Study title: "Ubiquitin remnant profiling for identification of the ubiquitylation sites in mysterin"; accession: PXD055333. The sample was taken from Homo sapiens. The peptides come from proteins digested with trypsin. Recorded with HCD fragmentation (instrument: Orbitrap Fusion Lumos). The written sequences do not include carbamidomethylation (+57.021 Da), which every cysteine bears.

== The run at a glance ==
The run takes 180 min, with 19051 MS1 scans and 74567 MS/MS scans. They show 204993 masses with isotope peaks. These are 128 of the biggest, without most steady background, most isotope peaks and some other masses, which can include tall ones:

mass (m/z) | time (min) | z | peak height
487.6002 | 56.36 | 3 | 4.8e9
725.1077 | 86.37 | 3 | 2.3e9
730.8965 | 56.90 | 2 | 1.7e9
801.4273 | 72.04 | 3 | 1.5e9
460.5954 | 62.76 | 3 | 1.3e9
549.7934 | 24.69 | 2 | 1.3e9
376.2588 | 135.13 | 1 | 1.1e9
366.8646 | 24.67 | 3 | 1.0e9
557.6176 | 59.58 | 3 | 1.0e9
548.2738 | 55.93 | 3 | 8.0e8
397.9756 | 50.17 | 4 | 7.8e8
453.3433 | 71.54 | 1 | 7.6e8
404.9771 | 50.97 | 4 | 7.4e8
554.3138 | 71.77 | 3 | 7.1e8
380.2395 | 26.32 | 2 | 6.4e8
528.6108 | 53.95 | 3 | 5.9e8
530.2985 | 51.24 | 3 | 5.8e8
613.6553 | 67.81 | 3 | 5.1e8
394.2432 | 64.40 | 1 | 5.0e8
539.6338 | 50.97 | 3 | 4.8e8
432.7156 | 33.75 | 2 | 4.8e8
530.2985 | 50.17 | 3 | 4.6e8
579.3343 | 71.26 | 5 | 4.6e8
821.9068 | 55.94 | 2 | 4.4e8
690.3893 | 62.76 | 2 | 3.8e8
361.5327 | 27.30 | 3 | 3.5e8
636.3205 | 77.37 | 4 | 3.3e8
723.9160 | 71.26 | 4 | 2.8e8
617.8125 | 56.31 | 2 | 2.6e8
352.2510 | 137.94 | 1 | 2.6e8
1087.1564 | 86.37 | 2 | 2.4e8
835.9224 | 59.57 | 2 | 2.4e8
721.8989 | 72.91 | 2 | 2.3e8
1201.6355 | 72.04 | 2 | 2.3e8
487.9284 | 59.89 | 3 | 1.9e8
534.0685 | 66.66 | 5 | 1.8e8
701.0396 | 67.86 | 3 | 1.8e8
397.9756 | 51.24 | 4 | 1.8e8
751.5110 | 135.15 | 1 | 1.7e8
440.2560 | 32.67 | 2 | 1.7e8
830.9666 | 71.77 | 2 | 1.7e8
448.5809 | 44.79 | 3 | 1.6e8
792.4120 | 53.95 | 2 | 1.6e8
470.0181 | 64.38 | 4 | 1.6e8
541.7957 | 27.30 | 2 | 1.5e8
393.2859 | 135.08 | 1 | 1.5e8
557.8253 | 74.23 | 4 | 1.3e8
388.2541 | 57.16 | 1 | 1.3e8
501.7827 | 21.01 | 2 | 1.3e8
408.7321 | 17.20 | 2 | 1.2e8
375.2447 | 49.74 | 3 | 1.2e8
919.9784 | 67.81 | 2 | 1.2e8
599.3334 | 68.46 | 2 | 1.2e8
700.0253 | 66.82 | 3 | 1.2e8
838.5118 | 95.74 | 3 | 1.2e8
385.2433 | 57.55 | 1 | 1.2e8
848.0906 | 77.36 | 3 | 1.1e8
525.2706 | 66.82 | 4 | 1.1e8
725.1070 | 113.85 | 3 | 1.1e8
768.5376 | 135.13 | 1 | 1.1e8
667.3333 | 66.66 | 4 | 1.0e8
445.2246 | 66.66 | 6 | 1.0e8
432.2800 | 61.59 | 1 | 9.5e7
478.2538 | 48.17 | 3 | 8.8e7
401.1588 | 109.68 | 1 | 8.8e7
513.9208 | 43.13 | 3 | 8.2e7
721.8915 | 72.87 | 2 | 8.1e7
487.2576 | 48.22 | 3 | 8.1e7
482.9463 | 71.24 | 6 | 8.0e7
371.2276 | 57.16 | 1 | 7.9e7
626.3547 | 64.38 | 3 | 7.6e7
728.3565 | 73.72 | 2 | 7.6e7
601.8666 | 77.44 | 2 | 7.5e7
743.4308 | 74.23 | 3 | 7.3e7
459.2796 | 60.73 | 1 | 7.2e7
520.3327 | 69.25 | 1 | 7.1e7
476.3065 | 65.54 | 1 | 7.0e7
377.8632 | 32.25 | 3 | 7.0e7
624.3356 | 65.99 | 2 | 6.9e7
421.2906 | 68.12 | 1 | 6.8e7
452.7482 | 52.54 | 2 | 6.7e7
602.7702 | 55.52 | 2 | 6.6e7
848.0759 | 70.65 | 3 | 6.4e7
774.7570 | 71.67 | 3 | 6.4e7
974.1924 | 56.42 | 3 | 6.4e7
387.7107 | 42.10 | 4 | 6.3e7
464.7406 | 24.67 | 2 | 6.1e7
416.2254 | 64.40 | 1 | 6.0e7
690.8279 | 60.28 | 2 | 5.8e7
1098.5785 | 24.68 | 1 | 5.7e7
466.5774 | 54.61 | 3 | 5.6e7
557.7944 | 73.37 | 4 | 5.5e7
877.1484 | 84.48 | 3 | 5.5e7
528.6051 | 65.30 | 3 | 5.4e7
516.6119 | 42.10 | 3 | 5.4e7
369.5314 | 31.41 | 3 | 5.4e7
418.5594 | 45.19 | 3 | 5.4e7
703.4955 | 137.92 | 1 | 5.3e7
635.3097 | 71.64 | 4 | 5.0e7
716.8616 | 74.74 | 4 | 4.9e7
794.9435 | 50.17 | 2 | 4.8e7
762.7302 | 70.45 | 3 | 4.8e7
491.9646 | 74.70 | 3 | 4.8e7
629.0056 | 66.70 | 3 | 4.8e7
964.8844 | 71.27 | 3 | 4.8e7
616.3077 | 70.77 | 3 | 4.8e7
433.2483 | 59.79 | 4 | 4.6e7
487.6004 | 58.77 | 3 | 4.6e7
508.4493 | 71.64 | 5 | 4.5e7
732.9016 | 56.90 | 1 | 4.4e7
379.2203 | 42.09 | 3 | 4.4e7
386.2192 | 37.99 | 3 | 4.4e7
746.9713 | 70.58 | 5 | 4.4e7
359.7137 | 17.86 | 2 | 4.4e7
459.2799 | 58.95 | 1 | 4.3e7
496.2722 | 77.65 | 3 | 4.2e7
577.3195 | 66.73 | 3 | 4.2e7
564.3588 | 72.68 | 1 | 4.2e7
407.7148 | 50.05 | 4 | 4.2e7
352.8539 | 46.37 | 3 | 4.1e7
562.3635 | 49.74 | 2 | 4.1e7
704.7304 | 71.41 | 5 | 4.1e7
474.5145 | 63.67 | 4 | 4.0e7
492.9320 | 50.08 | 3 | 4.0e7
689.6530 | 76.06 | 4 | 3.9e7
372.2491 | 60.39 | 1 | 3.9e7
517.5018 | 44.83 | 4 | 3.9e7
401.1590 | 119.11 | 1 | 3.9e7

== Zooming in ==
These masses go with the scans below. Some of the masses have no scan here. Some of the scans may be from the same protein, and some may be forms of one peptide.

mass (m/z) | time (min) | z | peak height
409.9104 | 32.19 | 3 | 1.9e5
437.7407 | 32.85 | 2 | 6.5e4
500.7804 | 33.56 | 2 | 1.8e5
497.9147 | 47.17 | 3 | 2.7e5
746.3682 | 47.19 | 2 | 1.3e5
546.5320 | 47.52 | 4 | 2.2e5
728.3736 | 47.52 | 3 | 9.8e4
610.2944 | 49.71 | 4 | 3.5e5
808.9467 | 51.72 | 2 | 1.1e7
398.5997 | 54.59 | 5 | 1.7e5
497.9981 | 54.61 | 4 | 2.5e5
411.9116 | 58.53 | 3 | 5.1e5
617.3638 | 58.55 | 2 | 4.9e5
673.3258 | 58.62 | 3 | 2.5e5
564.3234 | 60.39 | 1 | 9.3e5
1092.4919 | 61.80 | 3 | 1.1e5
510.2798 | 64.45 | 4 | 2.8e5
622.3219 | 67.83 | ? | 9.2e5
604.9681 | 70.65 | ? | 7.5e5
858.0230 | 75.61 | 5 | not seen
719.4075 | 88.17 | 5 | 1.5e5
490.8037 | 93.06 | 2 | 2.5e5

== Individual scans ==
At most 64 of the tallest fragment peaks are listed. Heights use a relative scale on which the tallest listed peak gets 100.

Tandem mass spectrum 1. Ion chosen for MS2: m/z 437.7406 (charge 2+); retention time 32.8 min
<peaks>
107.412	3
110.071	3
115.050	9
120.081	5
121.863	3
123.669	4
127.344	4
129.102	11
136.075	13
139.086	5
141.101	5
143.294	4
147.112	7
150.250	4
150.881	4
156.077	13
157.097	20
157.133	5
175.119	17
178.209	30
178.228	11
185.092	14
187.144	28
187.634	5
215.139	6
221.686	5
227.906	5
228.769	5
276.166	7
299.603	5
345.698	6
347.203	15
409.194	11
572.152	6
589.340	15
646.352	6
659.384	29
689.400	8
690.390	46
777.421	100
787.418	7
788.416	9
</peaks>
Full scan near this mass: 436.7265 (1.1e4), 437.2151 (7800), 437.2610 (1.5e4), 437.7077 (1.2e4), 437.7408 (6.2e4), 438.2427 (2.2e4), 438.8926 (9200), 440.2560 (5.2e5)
Peak labels:
y1+ +R: 175.119
y2+ +T: 276.166
y3+ +A: 347.203
y4+ +K[GG]: 589.340
y5+ +T: 690.390
y5++: 345.698
y6+ +S: 777.421
b2+ +PS: 185.092
a2+: 157.097
Match: PSTK[GG]ATR
Confidence in the match: 99%
From: E3 ubiquitin/ISG15 ligase TRIM25 (TRIM25, Q14258)

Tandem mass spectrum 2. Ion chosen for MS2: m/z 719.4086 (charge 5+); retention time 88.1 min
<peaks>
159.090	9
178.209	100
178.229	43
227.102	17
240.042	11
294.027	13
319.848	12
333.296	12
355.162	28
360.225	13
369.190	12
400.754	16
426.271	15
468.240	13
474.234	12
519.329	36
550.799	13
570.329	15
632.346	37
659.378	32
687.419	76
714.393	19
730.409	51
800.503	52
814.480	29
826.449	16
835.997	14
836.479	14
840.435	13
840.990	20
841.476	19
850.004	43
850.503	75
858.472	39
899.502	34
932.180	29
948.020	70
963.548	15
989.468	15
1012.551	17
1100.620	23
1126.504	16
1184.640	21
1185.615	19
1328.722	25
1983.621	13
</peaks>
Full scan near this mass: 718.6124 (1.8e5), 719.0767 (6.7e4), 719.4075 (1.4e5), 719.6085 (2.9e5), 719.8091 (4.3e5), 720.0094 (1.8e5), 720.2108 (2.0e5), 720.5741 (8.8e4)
Peak labels:
y4+: 360.225
y7+ +GLE: 659.378
y8+ +A: 730.409
y9+ +Q: 858.472
y10+ +K[GG]: 1100.620
y10++: 550.799
y12+ +DL: 1328.722
y13++ +V: 714.393
y16++ +EQL: 899.502
y17++ +P: 948.020
y17+++: 632.346
y22++: 1184.640
b5+: 519.329
b7+ +PA: 687.419
b8+ +L: 800.503
b8++: 400.754
b16++: 814.480
b17++ +A: 850.004
y15-NH3++: 826.449
b17-H2O++: 840.990
b17-NH3++: 841.476
int. PE: 227.102
int. PEQ: 355.162
int. LPSK: 426.271
int. PTFGA: 474.234
int. VDLK[GG]: 570.329
b17++ isotope: 850.503
Match: KPPPVPALPSKLPTFGAPEQLVDLK[GG]QAGLEAAAK
Confidence in the match: 90%
From: E3 ubiquitin/ISG15 ligase TRIM25 (TRIM25, Q14258)

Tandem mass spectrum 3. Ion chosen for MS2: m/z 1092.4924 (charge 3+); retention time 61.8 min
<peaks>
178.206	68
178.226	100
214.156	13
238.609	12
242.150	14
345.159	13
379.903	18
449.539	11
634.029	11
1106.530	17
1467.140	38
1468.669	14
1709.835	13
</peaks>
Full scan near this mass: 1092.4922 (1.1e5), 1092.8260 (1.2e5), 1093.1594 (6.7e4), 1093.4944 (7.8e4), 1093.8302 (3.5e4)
Peak labels:
y10+: 1106.530
y26++: 1467.140
b2+ +QL: 242.150
a2+: 214.156
Match: QLTPPEGSSK[GG]SEQDQAENEGEDSAVLMER
Confidence in the match: 60%
From: Eukaryotic translation initiation factor 3 subunit C-like protein (EIF3CL, B5ME19) (or a close relative), if the peptide is right

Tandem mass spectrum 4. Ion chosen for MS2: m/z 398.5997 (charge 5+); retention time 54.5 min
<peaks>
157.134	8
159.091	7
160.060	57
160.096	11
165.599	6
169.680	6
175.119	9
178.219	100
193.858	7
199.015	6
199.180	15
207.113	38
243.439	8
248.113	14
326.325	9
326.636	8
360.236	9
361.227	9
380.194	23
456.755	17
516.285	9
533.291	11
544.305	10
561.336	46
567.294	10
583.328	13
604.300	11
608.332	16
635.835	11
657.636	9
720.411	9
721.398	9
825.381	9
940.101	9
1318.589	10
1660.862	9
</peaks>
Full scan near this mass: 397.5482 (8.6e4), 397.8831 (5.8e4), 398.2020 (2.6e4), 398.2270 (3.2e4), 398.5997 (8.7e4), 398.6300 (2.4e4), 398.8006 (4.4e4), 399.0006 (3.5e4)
Peak labels:
y1+ +R: 175.119
y5+: 583.328
y9++: 567.294
y10++ +H: 635.835
Match: TCAILCHIYHHALHSR
Confidence in the match: 90%
From: Eukaryotic translation initiation factor 3 subunit C-like protein (EIF3CL, B5ME19) (or a close relative)

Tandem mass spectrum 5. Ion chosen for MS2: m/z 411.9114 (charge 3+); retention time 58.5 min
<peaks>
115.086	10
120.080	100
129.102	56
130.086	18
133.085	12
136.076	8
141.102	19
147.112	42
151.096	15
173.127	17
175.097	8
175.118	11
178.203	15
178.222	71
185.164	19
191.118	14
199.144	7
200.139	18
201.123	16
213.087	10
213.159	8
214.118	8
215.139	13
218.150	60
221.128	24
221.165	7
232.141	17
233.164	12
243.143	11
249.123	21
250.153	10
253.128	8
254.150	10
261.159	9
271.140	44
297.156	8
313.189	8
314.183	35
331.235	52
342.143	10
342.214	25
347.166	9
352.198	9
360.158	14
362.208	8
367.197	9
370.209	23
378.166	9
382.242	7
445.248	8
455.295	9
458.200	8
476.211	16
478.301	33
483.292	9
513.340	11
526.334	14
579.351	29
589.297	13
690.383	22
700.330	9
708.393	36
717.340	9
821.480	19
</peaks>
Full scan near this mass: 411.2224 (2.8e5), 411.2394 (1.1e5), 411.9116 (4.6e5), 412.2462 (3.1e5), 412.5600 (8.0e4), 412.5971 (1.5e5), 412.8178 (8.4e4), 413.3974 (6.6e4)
Peak labels:
y1+ +K: 147.112
y2+ +A: 218.150
y3+ +L: 331.235
y4+ +F: 478.301
y5+ +T: 579.351
y6+ +E: 708.393
y7+ +L: 821.480
b2+ +AK[GG]: 314.183
b4+ +VL: 526.334
y1-H2O+: 129.102
y1-NH3+: 130.086
y2-H2O+: 200.139
y2-NH3+: 201.123
y6-H2O+: 690.383
b2-NH3+: 297.156
int. VL-CO: 185.164
int. VL: 213.159
int. TF-CO: 221.128
int. FL-CO: 233.164
int. TF: 249.123
int. FL: 261.159
int. K[GG]V: 342.214
int. ETF-H2O: 360.158
int. TFL: 362.208
int. ETF: 378.166
int. K[GG]VL: 455.295
imm(F): 120.080
Match: AK[GG]VLETFLAK
Confidence in the match: 99%
From: E3 ubiquitin/ISG15 ligase TRIM25 (TRIM25, Q14258)

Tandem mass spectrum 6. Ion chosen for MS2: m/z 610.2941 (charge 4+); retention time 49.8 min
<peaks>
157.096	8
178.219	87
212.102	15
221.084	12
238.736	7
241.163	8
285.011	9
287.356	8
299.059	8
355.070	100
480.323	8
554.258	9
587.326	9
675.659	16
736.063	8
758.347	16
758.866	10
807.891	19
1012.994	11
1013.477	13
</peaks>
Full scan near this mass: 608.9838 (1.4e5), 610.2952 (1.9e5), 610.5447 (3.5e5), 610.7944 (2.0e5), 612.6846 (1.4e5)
Peak labels:
y12++: 758.347
y13++ +V: 807.891
y17++: 1012.994
y17+++: 675.659
b3-H2O+: 212.102
Match: ASAPSPNAQVACDHCLK[GG]EAAVK
Confidence in the match: 45%
Could also be: ASAPSPNAQVACDHCLKEAAVK[GG] (prob. 15%)
From: E3 ubiquitin/ISG15 ligase TRIM25 (TRIM25, Q14258), if the peptide is right

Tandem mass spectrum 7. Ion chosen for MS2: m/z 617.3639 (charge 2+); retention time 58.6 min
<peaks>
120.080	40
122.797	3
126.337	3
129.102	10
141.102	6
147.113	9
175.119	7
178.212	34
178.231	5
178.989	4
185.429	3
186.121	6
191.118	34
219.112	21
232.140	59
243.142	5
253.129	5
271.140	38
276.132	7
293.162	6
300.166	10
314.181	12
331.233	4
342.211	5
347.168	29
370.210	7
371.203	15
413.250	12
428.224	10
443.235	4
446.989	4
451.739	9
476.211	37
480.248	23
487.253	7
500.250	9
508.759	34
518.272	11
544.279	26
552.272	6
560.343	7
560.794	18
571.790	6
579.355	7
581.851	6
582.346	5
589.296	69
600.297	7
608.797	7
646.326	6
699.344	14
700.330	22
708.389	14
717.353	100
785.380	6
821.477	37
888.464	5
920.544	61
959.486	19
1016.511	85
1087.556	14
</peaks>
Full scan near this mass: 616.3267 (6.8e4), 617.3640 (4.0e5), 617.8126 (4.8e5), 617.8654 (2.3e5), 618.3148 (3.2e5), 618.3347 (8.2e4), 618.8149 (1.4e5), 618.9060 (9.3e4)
The same neutral mass as scan 5, in a different charge state and at about the same time. Shared peaks include scan 5's b2+, y1+, y3+, y5+, y6+ and y7+.
Peak labels:
y1+ +K: 147.113
y3+ +LA: 331.233
y5+ +TF: 579.355
y6+ +E: 708.389
y7+ +L: 821.477
y8+ +V: 920.544
y9++ +K[GG]: 581.851
b2+ +AK[GG]: 314.181
b3+ +V: 413.250
y1-H2O+: 129.102
imm(F): 120.080
Match: AK[GG]VLETFLAK
Confidence in the match: 99%
From: E3 ubiquitin/ISG15 ligase TRIM25 (TRIM25, Q14258)

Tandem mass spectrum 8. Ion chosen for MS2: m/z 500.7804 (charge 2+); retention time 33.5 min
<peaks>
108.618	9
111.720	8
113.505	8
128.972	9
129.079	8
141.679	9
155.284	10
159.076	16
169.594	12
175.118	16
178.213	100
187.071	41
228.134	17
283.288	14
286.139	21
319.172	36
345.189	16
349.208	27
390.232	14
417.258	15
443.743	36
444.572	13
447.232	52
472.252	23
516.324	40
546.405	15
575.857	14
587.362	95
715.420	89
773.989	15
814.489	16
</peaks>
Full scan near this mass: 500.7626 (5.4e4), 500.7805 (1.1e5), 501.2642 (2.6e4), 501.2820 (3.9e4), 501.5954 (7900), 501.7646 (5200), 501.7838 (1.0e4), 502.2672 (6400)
Peak labels:
y1+ +R: 175.118
y2+ +K[GG]: 417.258
y3+ +V: 516.324
y4+ +A: 587.362
y5+ +Q: 715.420
y6+ +V: 814.489
b2+ +DA: 187.071
b3+ +V: 286.139
a2+: 159.076
int. VQ: 228.134
Match: DAVQAVK[GG]R
Confidence in the match: 99%
From: Protein odr-4 homolog (ODR4, Q5SWX8)

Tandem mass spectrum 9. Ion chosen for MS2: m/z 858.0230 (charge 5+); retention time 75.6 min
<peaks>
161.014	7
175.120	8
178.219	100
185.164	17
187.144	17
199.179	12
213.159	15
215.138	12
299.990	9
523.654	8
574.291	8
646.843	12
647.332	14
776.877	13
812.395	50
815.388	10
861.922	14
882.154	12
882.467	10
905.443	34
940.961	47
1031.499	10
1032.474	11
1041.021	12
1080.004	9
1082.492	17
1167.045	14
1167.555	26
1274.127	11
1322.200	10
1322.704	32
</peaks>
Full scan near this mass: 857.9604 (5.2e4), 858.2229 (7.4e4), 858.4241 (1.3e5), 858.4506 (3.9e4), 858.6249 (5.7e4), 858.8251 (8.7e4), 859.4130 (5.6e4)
Peak labels:
y1+ +R: 175.120
y10++: 646.843
y12++ +EM: 776.877
y13++ +A: 812.395
y14++ +V: 861.922
y15++ +S: 905.443
y16++ +A: 940.961
y18++ +TV: 1041.021
b2+ +VI: 213.159
b22-NH3++: 1274.127
a2+: 185.164
Match: VILDYNTAHNK[GG]VALSECYTVASVAEMPQNYRPHPQR
Confidence in the match: 90%
From: E3 ubiquitin/ISG15 ligase TRIM25 (TRIM25, Q14258)

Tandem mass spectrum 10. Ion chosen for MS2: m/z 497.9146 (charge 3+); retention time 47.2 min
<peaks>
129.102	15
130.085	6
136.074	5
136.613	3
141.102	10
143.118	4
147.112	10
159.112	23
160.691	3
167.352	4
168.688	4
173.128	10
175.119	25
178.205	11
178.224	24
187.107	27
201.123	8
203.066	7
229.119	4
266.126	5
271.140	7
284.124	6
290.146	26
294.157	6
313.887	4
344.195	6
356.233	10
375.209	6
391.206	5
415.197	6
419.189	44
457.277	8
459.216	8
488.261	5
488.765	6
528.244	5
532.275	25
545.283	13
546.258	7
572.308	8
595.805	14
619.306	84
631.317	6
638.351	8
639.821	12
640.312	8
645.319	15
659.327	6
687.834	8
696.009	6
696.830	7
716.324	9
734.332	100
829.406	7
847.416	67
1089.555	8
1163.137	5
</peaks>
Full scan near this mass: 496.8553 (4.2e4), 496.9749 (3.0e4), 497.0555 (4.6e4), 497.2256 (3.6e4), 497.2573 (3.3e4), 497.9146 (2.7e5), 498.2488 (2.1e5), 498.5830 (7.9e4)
Peak labels:
y1+ +R: 175.119
y2+ +D: 290.146
y3+ +E: 419.189
y4+ +I: 532.275
y5+ +S: 619.306
y6+ +D: 734.332
y7+ +I: 847.416
y8+ +K[GG]: 1089.555
y8++: 545.283
y9++ +T: 595.805
y11++ +SD: 696.830
b2+ +VS: 187.107
b5+ +DTK[GG]: 645.319
y6-H2O+: 716.324
y7-H2O+: 829.406
y11-H2O++: 687.834
b3-H2O+: 284.124
a2+: 159.112
int. SI-CO: 173.128
int. SI: 201.123
int. SD: 203.066
int. ID: 229.119
int. TK[GG]: 344.195
int. K[GG]I: 356.233
int. TK[GG]I: 457.277
int. DTK[GG]I: 572.308
Match: VSDTK[GG]IDSIEDR
Confidence in the match: 99%
From: FAS-associated death domain protein (FADD, Q13158)

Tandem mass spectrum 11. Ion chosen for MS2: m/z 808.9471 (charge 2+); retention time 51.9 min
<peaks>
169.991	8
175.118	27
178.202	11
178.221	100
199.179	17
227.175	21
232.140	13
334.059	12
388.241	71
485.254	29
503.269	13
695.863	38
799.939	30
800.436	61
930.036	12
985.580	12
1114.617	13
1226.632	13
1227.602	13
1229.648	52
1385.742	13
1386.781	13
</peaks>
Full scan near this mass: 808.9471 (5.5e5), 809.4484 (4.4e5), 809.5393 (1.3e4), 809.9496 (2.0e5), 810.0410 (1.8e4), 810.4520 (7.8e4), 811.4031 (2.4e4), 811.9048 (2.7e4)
Peak labels: -
Match: no confident match

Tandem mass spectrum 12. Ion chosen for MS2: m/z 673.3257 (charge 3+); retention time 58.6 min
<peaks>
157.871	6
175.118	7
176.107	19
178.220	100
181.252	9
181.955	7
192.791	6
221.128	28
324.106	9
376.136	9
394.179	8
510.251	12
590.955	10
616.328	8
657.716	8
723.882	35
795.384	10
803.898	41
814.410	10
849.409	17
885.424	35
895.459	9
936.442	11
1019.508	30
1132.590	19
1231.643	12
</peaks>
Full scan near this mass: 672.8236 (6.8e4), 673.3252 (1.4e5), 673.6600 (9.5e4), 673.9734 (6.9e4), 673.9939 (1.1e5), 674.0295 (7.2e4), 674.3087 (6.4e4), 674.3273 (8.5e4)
Peak labels:
y5+: 849.409
y7+ +GL: 1019.508
y7++: 510.251
y8+ +L: 1132.590
y9+ +V: 1231.643
y9++: 616.328
y11++ +SQ: 723.882
y12++ +C: 803.898
y13++ +Y: 885.424
b14++: 936.442
y12-NH3++: 795.384
b3-H2O+: 394.179
a2+: 221.128
Match: FTYCSQVLGLHCYK[GG]K
Confidence in the match: 80%
Could also be: FTYCSQVLGLHCYKK[GG] (prob. 20%)
From: E3 ubiquitin/ISG15 ligase TRIM25 (TRIM25, Q14258)

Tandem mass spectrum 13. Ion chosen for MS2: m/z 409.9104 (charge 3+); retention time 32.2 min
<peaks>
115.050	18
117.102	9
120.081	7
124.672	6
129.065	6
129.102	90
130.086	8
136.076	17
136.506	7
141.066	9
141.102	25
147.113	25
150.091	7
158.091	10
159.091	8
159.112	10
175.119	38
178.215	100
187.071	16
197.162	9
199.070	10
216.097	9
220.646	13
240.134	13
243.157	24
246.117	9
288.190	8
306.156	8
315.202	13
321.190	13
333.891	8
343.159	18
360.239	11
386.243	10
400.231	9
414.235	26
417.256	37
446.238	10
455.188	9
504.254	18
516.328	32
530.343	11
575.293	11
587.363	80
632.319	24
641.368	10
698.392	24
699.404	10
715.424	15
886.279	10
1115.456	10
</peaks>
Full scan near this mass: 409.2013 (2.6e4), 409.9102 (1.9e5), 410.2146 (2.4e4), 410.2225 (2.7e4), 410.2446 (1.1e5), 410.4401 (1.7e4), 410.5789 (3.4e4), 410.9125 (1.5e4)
Relative to scan 8, this peptide measures about 227.16 Da heavier. The peaks in common include that scan's y1+, y2+, y3+, y4+ and y5+. Moved by the same mass: that scan's b2+ to 414.235 (b4+ here).
Peak labels:
y1+ +R: 175.119
y2+ +K[GG]: 417.256
y3+ +V: 516.328
y4+ +A: 587.363
y5+ +Q: 715.424
b4+: 414.235
b6+ +VQ: 641.368
b6++: 321.190
y1-NH3+: 158.091
y2-NH3+: 400.231
y5-NH3+: 698.392
a3+: 315.202
a4+: 386.243
Match: VKDAVQAVK[GG]R
Confidence in the match: 98%
From: Protein odr-4 homolog (ODR4, Q5SWX8)

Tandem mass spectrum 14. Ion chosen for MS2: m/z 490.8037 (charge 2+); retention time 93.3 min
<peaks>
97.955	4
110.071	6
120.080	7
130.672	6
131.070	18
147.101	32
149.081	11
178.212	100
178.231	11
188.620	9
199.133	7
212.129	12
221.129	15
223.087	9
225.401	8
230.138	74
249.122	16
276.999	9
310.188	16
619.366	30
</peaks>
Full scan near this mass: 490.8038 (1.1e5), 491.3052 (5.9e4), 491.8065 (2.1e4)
Peak labels: -
Match: not identified

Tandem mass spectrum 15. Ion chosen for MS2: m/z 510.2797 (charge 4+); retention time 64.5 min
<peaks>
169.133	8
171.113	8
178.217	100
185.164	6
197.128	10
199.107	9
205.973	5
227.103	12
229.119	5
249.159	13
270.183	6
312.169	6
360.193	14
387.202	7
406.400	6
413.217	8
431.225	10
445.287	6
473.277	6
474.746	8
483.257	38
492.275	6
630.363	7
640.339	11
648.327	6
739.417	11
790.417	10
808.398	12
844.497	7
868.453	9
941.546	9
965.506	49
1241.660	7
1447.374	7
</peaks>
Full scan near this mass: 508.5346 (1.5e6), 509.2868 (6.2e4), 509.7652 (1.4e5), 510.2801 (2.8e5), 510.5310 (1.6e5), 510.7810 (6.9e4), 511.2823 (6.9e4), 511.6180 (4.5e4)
Peak labels:
y5+: 640.339
y6+ +V: 739.417
y7+ +E: 868.453
y8+ +P: 965.506
y8++: 483.257
y10+ +YI: 1241.660
b2+ +GI: 171.113
y8-NH3++: 474.746
int. PVY: 360.193
int. STK[GG]-H2O: 413.217
int. STK[GG]: 431.225
int. PVYI: 473.277
Match: GISTK[GG]PVYIPEVELNHK
Confidence in the match: 90%
From: E3 ubiquitin/ISG15 ligase TRIM25 (TRIM25, Q14258)

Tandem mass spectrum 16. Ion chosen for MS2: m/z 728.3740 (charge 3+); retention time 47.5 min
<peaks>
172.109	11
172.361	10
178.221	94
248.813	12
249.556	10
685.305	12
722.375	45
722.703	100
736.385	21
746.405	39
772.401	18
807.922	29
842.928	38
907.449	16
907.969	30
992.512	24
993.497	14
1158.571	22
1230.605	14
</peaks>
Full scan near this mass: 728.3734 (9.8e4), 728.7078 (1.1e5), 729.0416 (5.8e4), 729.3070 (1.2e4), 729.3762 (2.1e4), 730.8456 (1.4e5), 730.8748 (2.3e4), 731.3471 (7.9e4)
Peak labels:
y7+: 746.405
y11+: 1158.571
y13++ +K[GG]A: 736.385
y16++ +AAA: 842.928
y17++ +E: 907.449
y19++ +GL: 992.512
a2+: 172.109
p-H2O+++: 722.375
p-NH3+++: 722.703
Match: QAGLEAAAK[GG]ATSSHPNSTSLK
Confidence in the match: 90%
From: E3 ubiquitin/ISG15 ligase TRIM25 (TRIM25, Q14258)

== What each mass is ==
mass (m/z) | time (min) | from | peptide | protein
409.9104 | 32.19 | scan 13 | VKDAVQAVK[GG]R | ODR4
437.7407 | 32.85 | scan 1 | PSTK[GG]ATR | TRIM25
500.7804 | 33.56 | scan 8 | DAVQAVK[GG]R | ODR4
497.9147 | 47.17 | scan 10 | VSDTK[GG]IDSIEDR | FADD
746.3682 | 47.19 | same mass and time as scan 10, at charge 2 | VSDTK[GG]IDSIEDR | FADD
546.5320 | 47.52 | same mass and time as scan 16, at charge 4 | QAGLEAAAK[GG]ATSSHPNSTSLK | TRIM25
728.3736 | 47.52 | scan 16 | QAGLEAAAK[GG]ATSSHPNSTSLK | TRIM25
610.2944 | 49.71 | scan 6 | ASAPSPNAQVACDHCLK[GG]EAAVK (only a guess) | TRIM25, if the peptide is right
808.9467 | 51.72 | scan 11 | unlabelled | -
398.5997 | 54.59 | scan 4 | TCAILCHIYHHALHSR | EIF3CL (or a close relative)
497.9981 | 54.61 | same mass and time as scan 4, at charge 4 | TCAILCHIYHHALHSR | EIF3CL (or a close relative)
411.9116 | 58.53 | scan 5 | AK[GG]VLETFLAK | TRIM25
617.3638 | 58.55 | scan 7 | AK[GG]VLETFLAK | TRIM25
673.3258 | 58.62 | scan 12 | FTYCSQVLGLHCYK[GG]K (site uncertain) | TRIM25
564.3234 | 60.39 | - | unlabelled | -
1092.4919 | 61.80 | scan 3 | QLTPPEGSSK[GG]SEQDQAENEGEDSAVLMER (uncertain) | EIF3CL (or a close relative), if the peptide is right
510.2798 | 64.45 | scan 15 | GISTK[GG]PVYIPEVELNHK | TRIM25
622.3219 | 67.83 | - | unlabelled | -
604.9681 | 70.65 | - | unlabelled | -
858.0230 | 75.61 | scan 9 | VILDYNTAHNK[GG]VALSECYTVASVAEMPQNYRPHPQR | TRIM25
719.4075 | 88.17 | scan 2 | KPPPVPALPSKLPTFGAPEQLVDLK[GG]QAGLEAAAK | TRIM25
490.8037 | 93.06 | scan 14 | unlabelled | -

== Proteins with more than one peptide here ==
- Scans 1, 2, 5, 7, 9, 12, 15 and 16: 7 peptides of E3 ubiquitin/ISG15 ligase TRIM25 (TRIM25, Q14258). These scans cover residues 316-332, 392-447, 459-509 and 570-576 of its 630 residues. Scan 6 may belong here too.
- Scans 8 and 13: 2 peptides of Protein odr-4 homolog (ODR4, Q5SWX8). These scans cover residues 298-307 of its 454 residues.